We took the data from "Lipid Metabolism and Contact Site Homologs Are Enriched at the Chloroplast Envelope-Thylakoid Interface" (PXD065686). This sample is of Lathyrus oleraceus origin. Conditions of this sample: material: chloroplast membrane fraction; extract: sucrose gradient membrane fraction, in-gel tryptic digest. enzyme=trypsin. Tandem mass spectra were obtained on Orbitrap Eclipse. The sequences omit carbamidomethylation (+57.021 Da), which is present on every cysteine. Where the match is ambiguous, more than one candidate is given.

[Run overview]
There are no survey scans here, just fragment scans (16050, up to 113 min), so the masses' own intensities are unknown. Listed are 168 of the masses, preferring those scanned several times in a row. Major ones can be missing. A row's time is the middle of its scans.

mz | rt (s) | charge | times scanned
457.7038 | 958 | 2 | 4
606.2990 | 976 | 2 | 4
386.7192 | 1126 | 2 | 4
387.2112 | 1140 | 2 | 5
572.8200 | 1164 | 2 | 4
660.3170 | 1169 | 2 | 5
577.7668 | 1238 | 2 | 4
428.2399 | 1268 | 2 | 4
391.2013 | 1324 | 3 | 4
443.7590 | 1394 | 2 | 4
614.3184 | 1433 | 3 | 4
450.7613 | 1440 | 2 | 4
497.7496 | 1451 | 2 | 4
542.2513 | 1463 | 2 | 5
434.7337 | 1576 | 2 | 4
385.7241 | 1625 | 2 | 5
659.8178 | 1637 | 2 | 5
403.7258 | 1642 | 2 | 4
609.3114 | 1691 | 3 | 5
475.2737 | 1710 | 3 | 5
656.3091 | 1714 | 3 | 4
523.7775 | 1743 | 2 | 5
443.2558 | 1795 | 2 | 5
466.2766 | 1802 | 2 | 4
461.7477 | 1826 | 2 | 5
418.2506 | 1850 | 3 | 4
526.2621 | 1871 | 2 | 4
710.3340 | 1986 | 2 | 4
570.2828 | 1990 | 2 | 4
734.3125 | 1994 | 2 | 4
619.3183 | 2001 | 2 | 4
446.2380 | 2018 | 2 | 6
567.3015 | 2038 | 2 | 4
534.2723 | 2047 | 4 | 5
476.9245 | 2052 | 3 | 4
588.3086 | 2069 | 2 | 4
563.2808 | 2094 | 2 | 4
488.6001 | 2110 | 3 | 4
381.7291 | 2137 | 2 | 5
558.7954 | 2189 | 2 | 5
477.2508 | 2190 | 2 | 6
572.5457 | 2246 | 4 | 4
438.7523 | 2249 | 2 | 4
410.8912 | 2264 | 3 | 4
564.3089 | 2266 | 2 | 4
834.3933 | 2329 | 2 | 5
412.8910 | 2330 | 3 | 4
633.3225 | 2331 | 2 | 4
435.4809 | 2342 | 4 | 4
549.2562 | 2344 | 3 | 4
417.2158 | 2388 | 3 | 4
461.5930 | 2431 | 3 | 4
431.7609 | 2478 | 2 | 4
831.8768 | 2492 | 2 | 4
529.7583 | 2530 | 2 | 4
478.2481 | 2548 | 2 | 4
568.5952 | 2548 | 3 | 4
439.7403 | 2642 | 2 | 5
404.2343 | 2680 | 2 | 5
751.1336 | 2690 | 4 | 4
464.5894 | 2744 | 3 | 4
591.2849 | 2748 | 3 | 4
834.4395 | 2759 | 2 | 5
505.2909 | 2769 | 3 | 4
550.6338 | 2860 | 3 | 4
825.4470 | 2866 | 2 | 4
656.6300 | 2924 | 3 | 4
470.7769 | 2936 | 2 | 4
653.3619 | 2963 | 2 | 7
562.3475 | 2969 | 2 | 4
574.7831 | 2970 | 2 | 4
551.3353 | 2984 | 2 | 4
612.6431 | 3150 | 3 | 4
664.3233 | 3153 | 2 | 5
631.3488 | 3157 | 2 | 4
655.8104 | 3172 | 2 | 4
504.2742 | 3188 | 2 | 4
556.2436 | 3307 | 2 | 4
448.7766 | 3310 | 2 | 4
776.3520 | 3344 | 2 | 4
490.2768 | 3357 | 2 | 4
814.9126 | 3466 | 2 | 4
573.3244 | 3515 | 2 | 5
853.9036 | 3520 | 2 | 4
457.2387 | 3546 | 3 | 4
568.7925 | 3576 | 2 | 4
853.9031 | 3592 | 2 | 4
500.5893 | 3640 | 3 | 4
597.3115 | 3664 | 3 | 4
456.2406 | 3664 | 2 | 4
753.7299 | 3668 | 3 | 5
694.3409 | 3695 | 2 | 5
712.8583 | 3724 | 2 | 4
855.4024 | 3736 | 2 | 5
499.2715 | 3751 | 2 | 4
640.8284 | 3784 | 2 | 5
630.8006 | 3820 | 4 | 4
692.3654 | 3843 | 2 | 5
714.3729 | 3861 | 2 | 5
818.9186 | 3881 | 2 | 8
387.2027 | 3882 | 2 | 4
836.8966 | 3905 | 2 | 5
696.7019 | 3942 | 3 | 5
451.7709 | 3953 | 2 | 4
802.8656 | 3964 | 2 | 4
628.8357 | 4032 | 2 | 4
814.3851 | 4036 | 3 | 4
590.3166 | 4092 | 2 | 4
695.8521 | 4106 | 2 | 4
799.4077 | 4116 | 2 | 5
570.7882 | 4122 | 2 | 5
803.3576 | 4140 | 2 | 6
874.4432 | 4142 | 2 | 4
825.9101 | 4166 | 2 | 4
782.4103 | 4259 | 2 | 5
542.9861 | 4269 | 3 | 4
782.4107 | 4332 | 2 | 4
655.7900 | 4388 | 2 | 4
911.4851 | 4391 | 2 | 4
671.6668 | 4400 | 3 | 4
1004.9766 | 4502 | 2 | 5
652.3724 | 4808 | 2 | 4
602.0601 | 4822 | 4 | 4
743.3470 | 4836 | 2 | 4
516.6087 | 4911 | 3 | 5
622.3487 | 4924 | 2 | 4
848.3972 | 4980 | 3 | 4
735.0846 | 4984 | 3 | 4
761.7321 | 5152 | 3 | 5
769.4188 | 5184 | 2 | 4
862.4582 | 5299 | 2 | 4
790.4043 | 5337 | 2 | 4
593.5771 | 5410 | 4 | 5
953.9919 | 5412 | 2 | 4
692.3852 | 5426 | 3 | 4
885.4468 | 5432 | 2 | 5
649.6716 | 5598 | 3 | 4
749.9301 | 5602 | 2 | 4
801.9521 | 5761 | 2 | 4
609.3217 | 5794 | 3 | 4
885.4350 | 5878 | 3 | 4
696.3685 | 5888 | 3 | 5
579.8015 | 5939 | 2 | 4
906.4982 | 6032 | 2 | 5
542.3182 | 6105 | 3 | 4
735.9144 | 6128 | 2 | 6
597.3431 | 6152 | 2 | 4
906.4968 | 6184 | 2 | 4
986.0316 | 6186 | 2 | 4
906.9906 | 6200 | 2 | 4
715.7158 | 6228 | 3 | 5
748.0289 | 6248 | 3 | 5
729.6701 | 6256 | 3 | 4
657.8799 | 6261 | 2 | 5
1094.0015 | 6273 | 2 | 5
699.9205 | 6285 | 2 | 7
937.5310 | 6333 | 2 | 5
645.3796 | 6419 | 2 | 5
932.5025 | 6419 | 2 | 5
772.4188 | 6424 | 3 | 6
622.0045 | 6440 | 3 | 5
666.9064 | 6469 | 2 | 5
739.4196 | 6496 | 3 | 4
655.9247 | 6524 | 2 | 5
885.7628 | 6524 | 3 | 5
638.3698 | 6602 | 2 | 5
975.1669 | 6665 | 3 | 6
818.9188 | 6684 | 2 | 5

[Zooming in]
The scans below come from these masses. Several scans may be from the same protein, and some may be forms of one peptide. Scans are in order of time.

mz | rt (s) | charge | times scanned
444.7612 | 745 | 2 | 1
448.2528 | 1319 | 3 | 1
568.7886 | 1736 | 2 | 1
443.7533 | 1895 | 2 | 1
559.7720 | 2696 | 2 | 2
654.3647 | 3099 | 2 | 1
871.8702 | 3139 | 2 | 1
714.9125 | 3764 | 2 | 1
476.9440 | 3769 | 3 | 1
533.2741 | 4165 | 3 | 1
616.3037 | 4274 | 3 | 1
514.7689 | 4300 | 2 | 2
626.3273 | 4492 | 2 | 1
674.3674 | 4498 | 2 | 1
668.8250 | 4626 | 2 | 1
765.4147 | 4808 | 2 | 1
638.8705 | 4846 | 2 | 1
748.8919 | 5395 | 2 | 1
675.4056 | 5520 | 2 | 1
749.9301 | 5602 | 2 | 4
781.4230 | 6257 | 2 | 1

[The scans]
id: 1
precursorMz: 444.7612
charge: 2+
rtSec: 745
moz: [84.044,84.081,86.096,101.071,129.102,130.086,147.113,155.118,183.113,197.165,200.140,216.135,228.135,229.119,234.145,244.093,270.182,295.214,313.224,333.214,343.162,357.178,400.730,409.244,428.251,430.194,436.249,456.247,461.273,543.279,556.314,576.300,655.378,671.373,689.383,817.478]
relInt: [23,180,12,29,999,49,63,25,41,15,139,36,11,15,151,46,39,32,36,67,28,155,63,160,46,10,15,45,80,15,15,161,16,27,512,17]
Assignment: AKLDQVSK [high]
Assigned peaks:
immonium Q-17: 84.044
immonium K-17: 84.081
immonium L/I: 86.096
immonium Q: 101.071
y1-18: 129.102
y1-17: 130.086
y1: 147.113
b2-17: 183.113
b2: 200.140
y2-18: 216.135
QV internal: 228.135
LD internal: 229.119
y2: 234.145
DQ internal: 244.093
b3-18: 295.214
b3: 313.224
y3: 333.214
DQV internal: 343.162
LDQ internal: 357.178
y7-17^2: 400.730
y7^2: 409.244
b4: 428.251
DQVS internal: 430.194
precursor-17^2: 436.249
LDQV internal: 456.247
y4: 461.273
b5: 556.314
y5: 576.300
b6: 655.378
y6-18: 671.373
y6: 689.383
y7: 817.478

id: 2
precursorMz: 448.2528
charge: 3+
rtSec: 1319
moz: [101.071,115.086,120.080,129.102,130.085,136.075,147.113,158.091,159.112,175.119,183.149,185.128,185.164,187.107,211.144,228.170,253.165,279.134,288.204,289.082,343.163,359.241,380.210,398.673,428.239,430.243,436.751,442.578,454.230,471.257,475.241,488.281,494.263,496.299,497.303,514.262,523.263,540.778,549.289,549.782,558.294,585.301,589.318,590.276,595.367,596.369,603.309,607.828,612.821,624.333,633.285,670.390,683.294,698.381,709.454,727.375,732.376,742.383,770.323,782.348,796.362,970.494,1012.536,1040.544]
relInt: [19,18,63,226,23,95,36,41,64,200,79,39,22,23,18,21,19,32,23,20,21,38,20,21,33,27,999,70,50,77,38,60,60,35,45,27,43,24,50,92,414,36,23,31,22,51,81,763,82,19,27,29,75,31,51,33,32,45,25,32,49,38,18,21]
Assignment: KVQDIRDEALR [high]
Assigned peaks:
immonium Q: 101.071
y1-17: 158.091
y1: 175.119
AL internal: 185.128
b2-17: 211.144
b2: 228.170
y2: 288.204
VQD internal: 343.163
y3: 359.241
y6^2: 380.210
b7^2: 428.239
y7^2: 436.751
precursor-17^3: 442.578
b4-17: 454.230
b4: 471.257
y4: 488.281
y8^2: 494.263
IRDE internal: 514.262
y9-18^2: 549.289
y9-17^2: 549.782
y9^2: 558.294
y5-18: 585.301
y5: 603.309
y10^2: 607.828
y6-17: 742.383
y8-17: 970.494

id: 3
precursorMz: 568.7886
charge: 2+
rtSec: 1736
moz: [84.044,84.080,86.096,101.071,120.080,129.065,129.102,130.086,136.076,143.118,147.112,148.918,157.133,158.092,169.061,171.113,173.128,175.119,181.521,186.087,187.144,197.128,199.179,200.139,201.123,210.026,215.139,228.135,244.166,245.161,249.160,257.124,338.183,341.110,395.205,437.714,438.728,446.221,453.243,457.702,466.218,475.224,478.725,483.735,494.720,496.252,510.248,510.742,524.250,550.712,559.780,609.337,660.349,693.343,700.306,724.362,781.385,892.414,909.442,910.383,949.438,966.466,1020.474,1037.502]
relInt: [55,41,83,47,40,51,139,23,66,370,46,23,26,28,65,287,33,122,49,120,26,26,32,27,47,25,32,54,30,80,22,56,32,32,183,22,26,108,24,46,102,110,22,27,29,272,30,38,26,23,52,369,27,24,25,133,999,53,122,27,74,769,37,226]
Assignment: VAGQGDLTGYR [high]
Assigned peaks:
immonium Q-17: 84.044
immonium L/I: 86.096
immonium Q: 101.071
AG internal: 129.065
immonium Y: 136.076
a2: 143.118
y1-17: 158.092
b2: 171.113
y1: 175.119
GQ internal: 186.087
LT-28 internal: 187.144
LT-18 internal: 197.128
a3: 200.139
LT internal: 215.139
b3: 228.135
AGQ internal: 257.124
y2: 338.183
y3: 395.205
y8-18^2: 446.221
y9-17^2: 475.224
y9^2: 483.735
y4: 496.252
y10-18^2: 510.248
y10-17^2: 510.742
precursor-18^2: 559.780
y5: 609.337
y6: 724.362
y7: 781.385
y8-17: 892.414
y8: 909.442
y9-17: 949.438
y9: 966.466
y10-17: 1020.474
y10: 1037.502

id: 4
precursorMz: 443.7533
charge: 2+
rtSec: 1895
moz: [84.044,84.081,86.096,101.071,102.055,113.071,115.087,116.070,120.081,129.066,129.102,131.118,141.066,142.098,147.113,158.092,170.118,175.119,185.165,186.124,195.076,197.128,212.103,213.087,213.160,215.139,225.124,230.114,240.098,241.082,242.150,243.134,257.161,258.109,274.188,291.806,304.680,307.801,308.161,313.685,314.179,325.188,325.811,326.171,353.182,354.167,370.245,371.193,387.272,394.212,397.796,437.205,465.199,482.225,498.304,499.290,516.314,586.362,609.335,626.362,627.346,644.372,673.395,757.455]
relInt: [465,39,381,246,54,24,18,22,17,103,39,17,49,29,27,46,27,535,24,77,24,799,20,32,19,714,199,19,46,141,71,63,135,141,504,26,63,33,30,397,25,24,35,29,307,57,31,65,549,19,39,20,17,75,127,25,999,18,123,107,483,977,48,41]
Assignment: ELQEIVR [low]; else ELQELVR [low]
Leucine and isoleucine cannot be told apart here.
Assigned peaks for the first candidate:
immonium E-18: 84.044
immonium L/I: 86.096
immonium Q: 101.071
a1: 102.055
y1-17: 158.092
y1: 175.119
IV-28 internal: 185.165
IV internal: 213.160
a2: 215.139
b2-18: 225.124
QE-28 internal: 230.114
QE-18 internal: 240.098
LQ internal: 242.150
b2: 243.134
y2-17: 257.161
QE internal: 258.109
y2: 274.188
y5-18^2: 313.685
y5-17^2: 314.179
b3-18: 353.182
b3-17: 354.167
y3-17: 370.245
b3: 371.193
y3: 387.272
b4-18: 482.225
y4-18: 498.304
y4-17: 499.290
y4: 516.314
y5-18: 626.362
y5-17: 627.346
y5: 644.372
y6: 757.455

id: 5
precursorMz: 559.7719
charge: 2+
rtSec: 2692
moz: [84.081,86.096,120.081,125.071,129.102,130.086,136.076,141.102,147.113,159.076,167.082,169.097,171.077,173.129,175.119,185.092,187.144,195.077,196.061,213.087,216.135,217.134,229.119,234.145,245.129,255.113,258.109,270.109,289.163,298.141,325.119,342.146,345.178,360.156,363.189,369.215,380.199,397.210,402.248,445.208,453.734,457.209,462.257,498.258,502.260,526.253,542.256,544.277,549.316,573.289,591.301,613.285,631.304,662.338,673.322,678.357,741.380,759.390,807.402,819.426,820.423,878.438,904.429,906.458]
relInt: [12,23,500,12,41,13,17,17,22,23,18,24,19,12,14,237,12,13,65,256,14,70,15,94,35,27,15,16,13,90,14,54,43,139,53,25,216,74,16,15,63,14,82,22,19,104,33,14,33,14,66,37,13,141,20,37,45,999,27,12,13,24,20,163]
Assignment: DPFPAEVESK [high]
Assigned peaks:
immonium K-17: 84.081
immonium F: 120.081
y1-18: 129.102
y1-17: 130.086
PA-28 internal: 141.102
y1: 147.113
PA internal: 169.097
a2: 185.092
b2-18: 195.077
b2: 213.087
y2-18: 216.135
PF-28 internal: 217.134
EV internal: 229.119
y2: 234.145
PF internal: 245.129
PAE internal: 298.141
b3-18: 342.146
y3-18: 345.178
b3: 360.156
y3: 363.189
y7^2: 380.199
PAEV internal: 397.210
FPAE internal: 445.208
y8^2: 453.734
b4: 457.209
y4: 462.257
y9^2: 502.260
PAEVE internal: 526.253
y5-18: 573.289
y5: 591.301
PAEVES internal: 613.285
y6: 662.338
y7-18: 741.380
y7: 759.390
y8: 906.458
Probable second peptide in the scan: IGKPTNTSAEEFLNR/3 at m/z 559.63, with y1 175.119, y2 289.163, y3 402.248, y4 549.316, y5 678.357, y6 807.402, y7 878.438

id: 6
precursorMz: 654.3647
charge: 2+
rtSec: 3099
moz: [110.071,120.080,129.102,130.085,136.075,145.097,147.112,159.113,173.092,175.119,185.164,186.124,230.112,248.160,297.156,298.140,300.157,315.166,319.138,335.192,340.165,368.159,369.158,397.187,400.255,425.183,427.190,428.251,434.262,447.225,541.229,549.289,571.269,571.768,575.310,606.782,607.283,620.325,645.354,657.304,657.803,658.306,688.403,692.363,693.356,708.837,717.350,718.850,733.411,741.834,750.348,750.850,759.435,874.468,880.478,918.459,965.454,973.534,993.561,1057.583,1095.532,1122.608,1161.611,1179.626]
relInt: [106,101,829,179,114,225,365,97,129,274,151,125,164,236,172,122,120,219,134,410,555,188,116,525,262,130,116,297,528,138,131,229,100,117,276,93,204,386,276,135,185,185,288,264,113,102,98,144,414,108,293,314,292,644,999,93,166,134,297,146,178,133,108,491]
Assignment: KGEIFLADVSTK [high]
Assigned peaks:
immonium F: 120.080
y1-18: 129.102
y1-17: 130.085
y1: 147.112
b2: 186.124
y2: 248.160
b3-18: 297.156
b3-17: 298.140
GEI internal: 300.157
b3: 315.166
y3: 335.192
a4: 400.255
b4: 428.251
y4: 434.262
GEIF internal: 447.225
y5: 549.289
y6: 620.325
precursor-18^2: 645.354
b6: 688.403
y7: 733.411
b7: 759.435
b8: 874.468
y8: 880.478
b9: 973.534
y9: 993.561
y10: 1122.608
b11: 1161.611
y11: 1179.626

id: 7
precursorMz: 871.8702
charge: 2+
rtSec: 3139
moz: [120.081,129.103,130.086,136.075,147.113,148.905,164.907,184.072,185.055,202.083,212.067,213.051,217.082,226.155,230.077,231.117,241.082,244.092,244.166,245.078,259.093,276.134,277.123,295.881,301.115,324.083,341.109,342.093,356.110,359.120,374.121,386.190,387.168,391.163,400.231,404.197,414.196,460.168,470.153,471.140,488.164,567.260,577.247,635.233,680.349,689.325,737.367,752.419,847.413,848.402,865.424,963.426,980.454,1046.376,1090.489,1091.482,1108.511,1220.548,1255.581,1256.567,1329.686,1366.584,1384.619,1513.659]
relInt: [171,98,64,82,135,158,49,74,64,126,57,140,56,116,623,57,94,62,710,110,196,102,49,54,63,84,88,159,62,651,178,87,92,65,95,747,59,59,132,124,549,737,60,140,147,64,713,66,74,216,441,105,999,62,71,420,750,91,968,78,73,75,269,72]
Assignment: NDEEFQDQGIYCPK [high]
Assigned peaks:
immonium F: 120.081
y1-18: 129.103
y1-17: 130.086
immonium Y: 136.075
y1: 147.113
a2: 202.083
b2-18: 212.067
b2-17: 213.051
DE-28 internal: 217.082
y2-18: 226.155
b2: 230.077
EE-18 internal: 241.082
QD internal: 244.092
y2: 244.166
DE internal: 245.078
EE internal: 259.093
FQ internal: 276.134
DQG internal: 301.115
b3-18: 341.109
b3-17: 342.093
DEE-18 internal: 356.110
b3: 359.120
DEE internal: 374.121
y3-17: 387.168
FQD internal: 391.163
y3: 404.197
DQGI internal: 414.196
a4: 460.168
b4-18: 470.153
b4-17: 471.140
b4: 488.164
y4: 567.260
b5: 635.233
y5: 680.349
y6: 737.367
y7-17: 848.402
y7: 865.424
y8-17: 963.426
y8: 980.454
b9-17: 1046.376
y9-17: 1091.482
y9: 1108.511
y10: 1255.581
y11: 1384.619
y12: 1513.659

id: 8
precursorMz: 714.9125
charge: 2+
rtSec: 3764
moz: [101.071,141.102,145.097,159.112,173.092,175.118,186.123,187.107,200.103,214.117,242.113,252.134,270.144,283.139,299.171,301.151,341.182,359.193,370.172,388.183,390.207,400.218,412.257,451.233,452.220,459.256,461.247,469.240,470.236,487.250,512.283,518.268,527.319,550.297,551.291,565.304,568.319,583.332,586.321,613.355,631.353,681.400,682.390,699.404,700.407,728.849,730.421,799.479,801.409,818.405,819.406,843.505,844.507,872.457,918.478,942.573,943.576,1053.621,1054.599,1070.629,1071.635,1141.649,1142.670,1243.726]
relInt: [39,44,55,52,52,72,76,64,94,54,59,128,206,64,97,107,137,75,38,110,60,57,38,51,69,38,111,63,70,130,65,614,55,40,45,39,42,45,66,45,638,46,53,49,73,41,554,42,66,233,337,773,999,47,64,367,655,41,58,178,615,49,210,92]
Assignment: VSTAQVLVIGATNR [high]
Assigned peaks:
immonium Q: 101.071
TA-28 internal: 145.097
a2: 159.112
TA internal: 173.092
y1: 175.118
b2: 187.107
AQ internal: 200.103
b3-18: 270.144
TAQ-18 internal: 283.139
AQV internal: 299.171
TAQ internal: 301.151
b4-18: 341.182
b4: 359.193
STAQ internal: 388.183
y3: 390.207
TAQV internal: 400.218
AQVL internal: 412.257
a5: 459.256
y4: 461.247
b5-18: 469.240
b5: 487.250
y5: 518.268
b6: 586.321
y12-17^2: 613.355
y6: 631.353
b7-18: 681.400
b7: 699.404
y7: 730.421
y8: 843.505
y9: 942.573
y10: 1070.629

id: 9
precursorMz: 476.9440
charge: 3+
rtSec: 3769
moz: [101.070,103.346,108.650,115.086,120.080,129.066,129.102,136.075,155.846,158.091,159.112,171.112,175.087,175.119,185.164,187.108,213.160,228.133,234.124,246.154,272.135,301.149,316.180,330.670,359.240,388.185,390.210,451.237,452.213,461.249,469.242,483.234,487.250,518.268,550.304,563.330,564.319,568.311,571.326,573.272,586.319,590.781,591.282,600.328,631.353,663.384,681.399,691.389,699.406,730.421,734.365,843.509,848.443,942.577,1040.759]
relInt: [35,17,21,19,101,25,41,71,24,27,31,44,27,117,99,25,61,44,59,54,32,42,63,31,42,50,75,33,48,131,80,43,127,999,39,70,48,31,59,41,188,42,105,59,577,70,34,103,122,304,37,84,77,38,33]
The same neutral mass as scan 8, in a different charge state and at about the same time. The peaks in common include scan 8's y1, y3, y4, y5, y6, y7, y8 and y9.
Assignment: VSTAQVLVIGATNR [high]
Assigned peaks:
immonium Q: 101.070
GA internal: 129.066
y1-17: 158.091
a2: 159.112
IG internal: 171.112
y1: 175.119
VL-28 internal: 185.164
b2: 187.108
VL internal: 213.160
QV internal: 228.133
y2-17: 272.135
TAQ internal: 301.149
y6^2: 316.180
STAQ internal: 388.185
y3: 390.210
y4: 461.249
b5-18: 469.242
b5: 487.250
y5: 518.268
b6-18: 568.311
b6: 586.319
y6: 631.353
b7-18: 681.399
b7: 699.406
y7: 730.421
y8: 843.509
y9: 942.577

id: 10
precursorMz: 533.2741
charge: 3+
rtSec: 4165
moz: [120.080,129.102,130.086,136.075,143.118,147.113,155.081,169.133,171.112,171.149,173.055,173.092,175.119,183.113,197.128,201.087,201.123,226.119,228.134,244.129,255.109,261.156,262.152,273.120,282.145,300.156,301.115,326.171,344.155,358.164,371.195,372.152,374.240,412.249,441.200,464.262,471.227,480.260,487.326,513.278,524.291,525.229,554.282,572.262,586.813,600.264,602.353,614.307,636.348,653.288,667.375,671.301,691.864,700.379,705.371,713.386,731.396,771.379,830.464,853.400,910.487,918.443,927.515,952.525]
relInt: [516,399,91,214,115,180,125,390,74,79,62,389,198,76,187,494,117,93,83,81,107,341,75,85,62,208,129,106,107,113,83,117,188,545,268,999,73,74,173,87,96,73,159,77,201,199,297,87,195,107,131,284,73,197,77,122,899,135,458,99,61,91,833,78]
Assignment: no confident match

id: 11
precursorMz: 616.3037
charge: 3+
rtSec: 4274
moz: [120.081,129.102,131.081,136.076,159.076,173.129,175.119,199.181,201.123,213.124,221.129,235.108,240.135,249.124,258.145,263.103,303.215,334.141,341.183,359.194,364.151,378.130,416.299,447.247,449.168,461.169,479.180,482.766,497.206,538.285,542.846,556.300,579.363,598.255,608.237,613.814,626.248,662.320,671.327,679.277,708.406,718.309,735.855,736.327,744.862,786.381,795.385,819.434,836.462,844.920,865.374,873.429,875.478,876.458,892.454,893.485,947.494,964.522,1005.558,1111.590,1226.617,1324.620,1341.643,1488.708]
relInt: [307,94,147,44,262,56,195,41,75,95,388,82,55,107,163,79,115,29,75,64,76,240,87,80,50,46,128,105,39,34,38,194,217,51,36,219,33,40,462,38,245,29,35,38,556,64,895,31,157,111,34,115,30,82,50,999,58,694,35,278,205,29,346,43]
Assignment: TGVTFDDFAGQEYIKR [high]
Assigned peaks:
immonium F: 120.081
a2: 131.081
immonium Y: 136.076
b2: 159.076
VT-28 internal: 173.129
y1: 175.119
VT internal: 201.123
TF-28 internal: 221.129
FD-28 internal: 235.108
b3-18: 240.135
TF internal: 249.124
b3: 258.145
FD internal: 263.103
y2: 303.215
DFA internal: 334.141
b4-18: 341.183
b4: 359.194
TFD internal: 364.151
FDD internal: 378.130
y3: 416.299
y7^2: 447.247
DDFA internal: 449.168
TFDD internal: 479.180
y8^2: 482.766
y9^2: 556.300
y4: 579.363
y10^2: 613.814
y11-18^2: 662.320
y11^2: 671.327
y5: 708.406
b7-18: 718.309
y12-18^2: 735.855
y12^2: 744.862
y13-18^2: 786.381
y13^2: 795.385
y6-17: 819.434
y6: 836.462
y14^2: 844.920
b8-18: 865.374
y15^2: 873.429
y7-18: 875.478
y7-17: 876.458
y7: 893.485
y8-17: 947.494
y8: 964.522
y9: 1111.590
y10: 1226.617
y11-17: 1324.620
y11: 1341.643
y12: 1488.708

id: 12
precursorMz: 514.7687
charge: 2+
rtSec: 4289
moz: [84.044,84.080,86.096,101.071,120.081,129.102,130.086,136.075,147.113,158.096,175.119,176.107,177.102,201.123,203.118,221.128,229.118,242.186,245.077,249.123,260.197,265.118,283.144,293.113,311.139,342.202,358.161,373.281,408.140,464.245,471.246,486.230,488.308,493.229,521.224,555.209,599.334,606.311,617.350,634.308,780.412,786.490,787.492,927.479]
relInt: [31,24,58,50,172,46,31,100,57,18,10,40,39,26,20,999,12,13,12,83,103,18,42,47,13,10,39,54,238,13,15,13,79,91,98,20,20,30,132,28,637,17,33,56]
Assignment: TFYEDILK [high]
Assigned peaks:
immonium E-18: 84.044
immonium K-17: 84.080
immonium L/I: 86.096
immonium F: 120.081
y1-18: 129.102
y1-17: 130.086
immonium Y: 136.075
y1: 147.113
DI-28 internal: 201.123
a2: 221.128
DI internal: 229.118
y2-18: 242.186
ED internal: 245.077
b2: 249.123
y2: 260.197
YE-28 internal: 265.118
FY-28 internal: 283.144
YE internal: 293.113
FY internal: 311.139
DIL internal: 342.202
EDI internal: 358.161
y3: 373.281
YED internal: 408.140
y7^2: 464.245
EDIL internal: 471.246
y4: 488.308
YEDI internal: 521.224
FYED internal: 555.209
y5-18: 599.334
y5: 617.350
y6: 780.412
y7: 927.479

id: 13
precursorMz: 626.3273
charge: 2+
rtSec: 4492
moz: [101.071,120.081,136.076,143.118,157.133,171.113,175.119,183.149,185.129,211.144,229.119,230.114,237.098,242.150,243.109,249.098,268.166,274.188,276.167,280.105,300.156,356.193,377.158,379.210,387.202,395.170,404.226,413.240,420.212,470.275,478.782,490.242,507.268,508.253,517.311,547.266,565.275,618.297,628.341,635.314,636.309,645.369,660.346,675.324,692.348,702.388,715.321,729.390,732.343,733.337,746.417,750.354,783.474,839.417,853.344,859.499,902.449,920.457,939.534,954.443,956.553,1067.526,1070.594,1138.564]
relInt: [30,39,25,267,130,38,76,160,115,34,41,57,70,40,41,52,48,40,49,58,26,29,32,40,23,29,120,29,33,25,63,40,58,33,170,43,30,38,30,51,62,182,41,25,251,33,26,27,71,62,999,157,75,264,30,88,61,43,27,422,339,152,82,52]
Assignment: LAIDFGQQGFR [high]
Assigned peaks:
immonium Q: 101.071
immonium F: 120.081
a2: 157.133
y1: 175.119
b2: 185.129
AID internal: 300.156
y3: 379.210
b4: 413.240
y7^2: 420.212
y4-17: 490.242
y4: 507.268
y5-17: 618.297
y6-17: 675.324
y6: 692.348
y7: 839.417
y8: 954.443
y9: 1067.526
y10: 1138.564

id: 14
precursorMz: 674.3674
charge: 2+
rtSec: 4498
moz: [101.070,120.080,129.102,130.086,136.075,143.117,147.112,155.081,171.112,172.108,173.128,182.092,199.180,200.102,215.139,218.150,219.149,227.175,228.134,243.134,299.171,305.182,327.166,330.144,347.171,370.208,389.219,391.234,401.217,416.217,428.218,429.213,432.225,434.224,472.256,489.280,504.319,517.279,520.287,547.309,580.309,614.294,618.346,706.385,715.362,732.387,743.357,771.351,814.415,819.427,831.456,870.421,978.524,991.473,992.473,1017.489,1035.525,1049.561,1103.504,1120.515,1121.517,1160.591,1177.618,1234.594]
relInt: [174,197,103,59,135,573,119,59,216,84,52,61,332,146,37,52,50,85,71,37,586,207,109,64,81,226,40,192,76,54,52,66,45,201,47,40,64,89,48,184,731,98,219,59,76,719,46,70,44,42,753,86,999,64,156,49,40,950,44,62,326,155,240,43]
Assignment: AVQAFVNALESAK [high]
Assigned peaks:
immonium Q: 101.070
immonium F: 120.080
y1-18: 129.102
y1-17: 130.086
a2: 143.117
y1: 147.112
b2: 171.112
QA-28 internal: 172.108
QA internal: 200.102
LE-28 internal: 215.139
y2: 218.150
VQ internal: 228.134
LE internal: 243.134
b3: 299.171
y3: 305.182
QAF internal: 347.171
b4: 370.208
y4-18: 416.217
AFVN internal: 432.225
y4: 434.224
a5: 489.280
b5: 517.279
y5: 547.309
y11-18^2: 580.309
y6: 618.346
y7-17: 715.362
y7: 732.387
y8: 831.456
y9: 978.524
y10: 1049.561
y11-17: 1160.591
y11: 1177.618
Probable second peptide in the scan: IIEGDAEDLPFK/2 at m/z 673.85, with b2 227.175, y3 391.234, y4 504.319, y7 819.427, y9 991.473, y10 1120.515

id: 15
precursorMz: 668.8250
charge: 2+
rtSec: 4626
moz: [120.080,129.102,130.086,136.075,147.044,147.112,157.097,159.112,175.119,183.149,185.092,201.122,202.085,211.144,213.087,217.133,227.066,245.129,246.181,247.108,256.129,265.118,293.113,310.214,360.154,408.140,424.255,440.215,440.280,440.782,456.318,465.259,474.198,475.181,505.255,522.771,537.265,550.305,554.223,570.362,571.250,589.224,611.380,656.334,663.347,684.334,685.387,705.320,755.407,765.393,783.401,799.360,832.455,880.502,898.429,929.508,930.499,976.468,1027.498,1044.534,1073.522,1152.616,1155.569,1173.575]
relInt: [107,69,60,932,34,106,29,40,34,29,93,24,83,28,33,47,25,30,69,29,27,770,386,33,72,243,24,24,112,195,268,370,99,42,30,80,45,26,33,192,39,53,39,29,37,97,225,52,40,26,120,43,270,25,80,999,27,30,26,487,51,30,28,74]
Assignment: YEDPFDNPLVK [high]
Assigned peaks:
immonium F: 120.080
y1-18: 129.102
y1-17: 130.086
immonium Y: 136.075
y1: 147.112
PL-28 internal: 183.149
DP-28 internal: 185.092
PL internal: 211.144
DP internal: 213.087
PF-28 internal: 217.133
PF internal: 245.129
y2: 246.181
a2: 265.118
b2: 293.113
PLV internal: 310.214
DPF internal: 360.154
b3: 408.140
NPLV internal: 424.255
DNPL internal: 440.215
y4: 456.318
y8^2: 465.259
PFDN internal: 474.198
DPFD internal: 475.181
y9^2: 522.771
y5: 570.362
PFDNP internal: 571.250
PFDNPL internal: 684.334
y6: 685.387
y7: 832.455
y8: 929.508
y9: 1044.534
y10-18: 1155.569
y10: 1173.575

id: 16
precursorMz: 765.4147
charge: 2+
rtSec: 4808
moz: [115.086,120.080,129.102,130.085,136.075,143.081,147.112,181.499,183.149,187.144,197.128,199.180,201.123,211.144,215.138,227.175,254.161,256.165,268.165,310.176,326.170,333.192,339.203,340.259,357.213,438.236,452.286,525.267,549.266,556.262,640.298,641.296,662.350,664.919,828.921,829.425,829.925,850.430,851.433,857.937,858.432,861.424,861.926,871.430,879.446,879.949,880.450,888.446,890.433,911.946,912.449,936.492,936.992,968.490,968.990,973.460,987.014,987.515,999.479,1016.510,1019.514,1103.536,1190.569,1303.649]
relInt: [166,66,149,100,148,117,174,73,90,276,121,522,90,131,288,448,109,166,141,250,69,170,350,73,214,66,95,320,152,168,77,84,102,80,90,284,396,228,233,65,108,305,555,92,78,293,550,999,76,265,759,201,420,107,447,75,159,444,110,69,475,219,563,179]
Assignment: LLISSQPEITDWK [high]
Assigned peaks:
y1-18: 129.102
y1-17: 130.085
y1: 147.112
a2: 199.180
b2: 227.175
y2: 333.192
b3: 340.259
y4: 549.266
PEITD internal: 556.262
y5: 662.350
y7: 888.446
y8-17: 999.479
y8: 1016.510
y9: 1103.536
y10: 1190.569
y11: 1303.649
Probable second peptide in the scan: AALTITPRPPEFM[+15.9949]PLDSGAYK/3 at m/z 764.40, with b2 143.081, b3 256.165, y2 310.176, b4 357.213, y4 438.236, y5 525.267, y8 850.430

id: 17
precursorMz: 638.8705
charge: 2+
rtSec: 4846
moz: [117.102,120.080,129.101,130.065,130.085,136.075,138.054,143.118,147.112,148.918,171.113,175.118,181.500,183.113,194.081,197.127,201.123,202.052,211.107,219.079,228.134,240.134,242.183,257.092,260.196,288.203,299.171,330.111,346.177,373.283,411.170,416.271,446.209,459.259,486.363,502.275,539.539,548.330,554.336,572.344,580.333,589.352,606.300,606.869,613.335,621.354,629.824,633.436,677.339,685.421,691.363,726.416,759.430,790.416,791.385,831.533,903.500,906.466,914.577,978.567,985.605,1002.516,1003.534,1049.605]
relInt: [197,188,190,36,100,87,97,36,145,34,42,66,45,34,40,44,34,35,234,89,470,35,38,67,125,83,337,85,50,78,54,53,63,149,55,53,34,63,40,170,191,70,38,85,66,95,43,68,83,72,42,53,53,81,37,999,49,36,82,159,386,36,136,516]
Assignment: VQAM[+15.9949]PTFLLLK [low]; else VQAM[+15.9949]PTFILIK [low]
Leucine and isoleucine cannot be told apart here.
Assigned peaks for the first candidate:
immonium F: 120.080
y1-18: 129.101
y1-17: 130.085
y1: 147.112
b2-17: 211.107
AM[+15.9949] internal: 219.079
b2: 228.134
y2: 260.196
b3: 299.171
PTF internal: 346.177
y3: 373.283
y7^2: 416.271
b4: 446.209
PTFL internal: 459.259
y4: 486.363
PTFLL internal: 572.344
y10-18^2: 580.333
precursor-64^2: 606.869
y5: 633.436
y7: 831.533
y8: 978.567
y9-64: 985.605
y9: 1049.605

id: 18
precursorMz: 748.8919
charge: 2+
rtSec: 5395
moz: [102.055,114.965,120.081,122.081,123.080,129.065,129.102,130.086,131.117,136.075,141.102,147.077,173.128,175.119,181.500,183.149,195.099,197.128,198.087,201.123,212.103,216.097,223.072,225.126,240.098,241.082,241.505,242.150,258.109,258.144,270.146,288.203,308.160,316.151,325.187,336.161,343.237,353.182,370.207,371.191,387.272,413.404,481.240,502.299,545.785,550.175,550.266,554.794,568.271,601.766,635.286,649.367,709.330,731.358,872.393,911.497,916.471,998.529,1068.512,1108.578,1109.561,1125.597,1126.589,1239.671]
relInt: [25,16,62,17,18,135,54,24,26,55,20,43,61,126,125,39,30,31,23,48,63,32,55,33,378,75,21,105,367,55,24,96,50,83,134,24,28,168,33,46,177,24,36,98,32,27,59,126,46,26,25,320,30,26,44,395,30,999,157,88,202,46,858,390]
Assignment: EQIQSYVFDVIR [high]
Assigned peaks:
a1: 102.055
immonium F: 120.081
immonium Y: 136.075
y1: 175.119
QS-18 internal: 198.087
QS internal: 216.097
b2-18: 240.098
b2-17: 241.082
QI internal: 242.150
b2: 258.109
y2: 288.203
b3-18: 353.182
QIQ internal: 370.207
b3: 371.191
y3: 387.272
b4-18: 481.240
y4: 502.299
y9-18^2: 554.794
b5-18: 568.271
y5: 649.367
y7: 911.497
y8: 998.529
y9-18: 1108.578
y9-17: 1109.561
y9: 1126.589
y10: 1239.671

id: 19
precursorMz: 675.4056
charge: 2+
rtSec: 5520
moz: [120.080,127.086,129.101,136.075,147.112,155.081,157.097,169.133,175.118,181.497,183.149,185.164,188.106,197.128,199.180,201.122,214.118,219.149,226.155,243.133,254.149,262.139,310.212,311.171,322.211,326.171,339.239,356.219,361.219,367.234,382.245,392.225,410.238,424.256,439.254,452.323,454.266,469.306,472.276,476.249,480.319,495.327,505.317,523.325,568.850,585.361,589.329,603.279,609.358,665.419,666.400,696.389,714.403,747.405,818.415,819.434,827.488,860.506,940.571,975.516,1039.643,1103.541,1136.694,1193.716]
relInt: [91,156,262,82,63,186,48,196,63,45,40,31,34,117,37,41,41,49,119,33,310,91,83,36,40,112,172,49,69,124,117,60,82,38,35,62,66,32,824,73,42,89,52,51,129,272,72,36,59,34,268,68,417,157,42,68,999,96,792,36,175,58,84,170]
Assignment: GVGPVIIELPLDK [high]
Assigned peaks:
GP-28 internal: 127.086
a2: 129.101
y1: 147.112
GP internal: 155.081
b2: 157.097
PV-28 internal: 169.133
PV internal: 197.128
b3: 214.118
IE internal: 243.133
VGP internal: 254.149
y2: 262.139
PVI internal: 310.212
b4: 311.171
PLD internal: 326.171
IIE internal: 356.219
GPVI internal: 367.234
a5: 382.245
b5-18: 392.225
b5: 410.238
LPLD internal: 439.254
y4-18: 454.266
IIEL internal: 469.306
y4: 472.276
a6: 495.327
b6-18: 505.317
b6: 523.325
y10^2: 568.850
y5: 585.361
PVIIEL internal: 665.419
precursor-18^2: 666.400
y6-18: 696.389
y6: 714.403
y7: 827.488
y8: 940.571
y9: 1039.643
y10: 1136.694
y11: 1193.716

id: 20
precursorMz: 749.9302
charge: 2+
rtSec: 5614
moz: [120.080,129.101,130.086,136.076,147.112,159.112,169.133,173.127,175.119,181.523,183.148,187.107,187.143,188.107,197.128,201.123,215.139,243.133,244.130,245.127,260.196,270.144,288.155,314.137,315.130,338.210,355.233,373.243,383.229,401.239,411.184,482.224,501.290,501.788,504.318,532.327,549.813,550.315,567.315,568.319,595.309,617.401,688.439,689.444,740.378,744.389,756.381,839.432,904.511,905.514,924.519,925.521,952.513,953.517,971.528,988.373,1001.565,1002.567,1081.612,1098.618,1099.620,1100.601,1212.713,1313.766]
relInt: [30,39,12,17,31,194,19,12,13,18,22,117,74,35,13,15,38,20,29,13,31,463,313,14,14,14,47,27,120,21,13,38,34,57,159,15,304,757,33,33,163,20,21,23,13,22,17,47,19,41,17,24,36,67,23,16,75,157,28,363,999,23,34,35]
Assignment: SVTLPPSEALPFLK [high]
Assigned peaks:
immonium F: 120.080
y1-18: 129.101
y1-17: 130.086
y1: 147.112
a2: 159.112
VT-28 internal: 173.127
b2: 187.107
TL-28 internal: 187.143
TL-18 internal: 197.128
VT internal: 201.123
TL internal: 215.139
PF internal: 245.127
y2: 260.196
b3-18: 270.144
b3: 288.155
a4: 373.243
b4-18: 383.229
b4: 401.239
PPSE internal: 411.184
PPSEA internal: 482.224
y9^2: 501.290
y4: 504.318
y10^2: 549.813
PPSEAL internal: 595.309
y5: 617.401
y6: 688.439
y8: 904.511
y9: 1001.565
y10: 1098.618

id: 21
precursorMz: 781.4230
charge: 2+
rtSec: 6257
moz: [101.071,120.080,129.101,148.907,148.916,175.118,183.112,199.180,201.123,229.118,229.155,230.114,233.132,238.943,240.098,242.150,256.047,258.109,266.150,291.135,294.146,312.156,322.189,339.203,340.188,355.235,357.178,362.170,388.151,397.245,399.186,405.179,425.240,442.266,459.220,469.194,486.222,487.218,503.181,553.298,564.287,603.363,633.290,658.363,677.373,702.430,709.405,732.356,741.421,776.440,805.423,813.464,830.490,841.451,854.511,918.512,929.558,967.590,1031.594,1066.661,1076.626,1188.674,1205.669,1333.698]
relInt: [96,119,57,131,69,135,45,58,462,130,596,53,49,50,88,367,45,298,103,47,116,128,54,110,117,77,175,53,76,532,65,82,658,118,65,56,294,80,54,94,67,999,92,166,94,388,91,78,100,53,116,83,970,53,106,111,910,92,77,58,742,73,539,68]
Assignment: DIQEFVQVPLAFR [high]
Assigned peaks:
immonium Q: 101.071
immonium F: 120.080
y1: 175.118
a2: 201.123
b2: 229.118
QE-28 internal: 230.114
QE-18 internal: 240.098
IQ internal: 242.150
QE internal: 258.109
y2: 322.189
b3: 357.178
QEF internal: 405.179
b4-17: 469.194
b4: 486.222
y5: 603.363
b5: 633.290
y11-18^2: 658.363
y6: 702.430
b6: 732.356
y7-17: 813.464
y7: 830.490
y8: 929.558
y9: 1076.626
y10: 1205.669

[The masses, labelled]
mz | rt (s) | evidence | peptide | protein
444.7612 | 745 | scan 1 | AKLDQVSK | Tic21 (Q09S70)
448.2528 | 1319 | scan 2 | KVQDIRDEALR | Inactive ATP-dependent zinc metalloprotease FTSHI 4 (A0A9D4WMH4)
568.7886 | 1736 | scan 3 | VAGQGDLTGYR | Miro domain-containing protein (A0A9D4XTB1)
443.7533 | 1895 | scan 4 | ELQEIVR (I or L uncertain) | Inactive ATP-dependent zinc metalloprotease FTSHI 4 (A0A9D4WMH4)
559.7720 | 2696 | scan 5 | DPFPAEVESK | 4a-hydroxytetrahydrobiopterin dehydratase (A0A9D4W4U8)
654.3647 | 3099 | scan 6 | KGEIFLADVSTK | Uncharacterized protein (A0A9D4XIS5)
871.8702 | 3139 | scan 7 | NDEEFQDQGIYCPK | Inactive ATP-dependent zinc metalloprotease FTSHI 4 (A0A9D4WMH4)
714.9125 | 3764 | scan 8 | VSTAQVLVIGATNR | Inactive ATP-dependent zinc metalloprotease FTSHI 4 (A0A9D4WMH4)
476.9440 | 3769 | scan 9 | VSTAQVLVIGATNR | Inactive ATP-dependent zinc metalloprotease FTSHI 4 (A0A9D4WMH4)
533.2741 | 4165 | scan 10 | unlabelled | -
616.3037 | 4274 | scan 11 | TGVTFDDFAGQEYIKR | Inactive ATP-dependent zinc metalloprotease FTSHI 4 (A0A9D4WMH4)
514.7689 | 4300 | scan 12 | TFYEDILK | Protein SLOW GREEN 1, chloroplastic (A0A9D4ZX40)
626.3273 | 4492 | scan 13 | LAIDFGQQGFR | Radical SAM core domain-containing protein (A0A9D4Y8T8)
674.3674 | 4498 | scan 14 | AVQAFVNALESAK | Radical SAM core domain-containing protein (A0A9D4Y8T8)
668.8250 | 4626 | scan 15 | YEDPFDNPLVK | Sister chromatid cohesion protein 1 (A0A9D4WI47)
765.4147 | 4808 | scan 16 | LLISSQPEITDWK | Protein SLOW GREEN 1, chloroplastic (A0A9D4ZX40)
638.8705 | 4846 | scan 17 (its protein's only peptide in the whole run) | VQAM[+15.9949]PTFLLLK (I or L uncertain) | Thioredoxin domain-containing protein (A0A9D4YHF1) (rests on one peptide)
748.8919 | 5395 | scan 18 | EQIQSYVFDVIR | Protein hir2 (A0A9D5BG96)
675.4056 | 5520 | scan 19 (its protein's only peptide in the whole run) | GVGPVIIELPLDK | Sulfiredoxin (A0A9D4VNK4) (rests on one peptide)
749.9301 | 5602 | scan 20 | SVTLPPSEALPFLK | Tic21 (Q09S70)
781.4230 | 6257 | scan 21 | DIQEFVQVPLAFR | Radical SAM core domain-containing protein (A0A9D4Y8T8)

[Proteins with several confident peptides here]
- Scans 1 and 20: 2 peptides of Tic21 (Q09S70). These scans cover residues 88-95 and 268-281 of its 283 residues.
- Scans 2, 4, 7, 8, 9 and 11: 5 peptides of Inactive ATP-dependent zinc metalloprotease FTSHI 4 (KIW84_051984, A0A9D4WMH4). These scans cover residues 298-320, 324-337, 439-452 and 814-824 of its 842 residues.
- Scans 12 and 16: 2 peptides of Protein SLOW GREEN 1, chloroplastic (KIW84_072198, A0A9D4ZX40). These scans cover residues 170-182 and 200-207 of its 342 residues.
- Scans 13, 14 and 21: 3 peptides of Radical SAM core domain-containing protein (KIW84_021343, A0A9D4Y8T8). These scans cover residues 77-87, 102-114 and 370-382 of its 431 residues.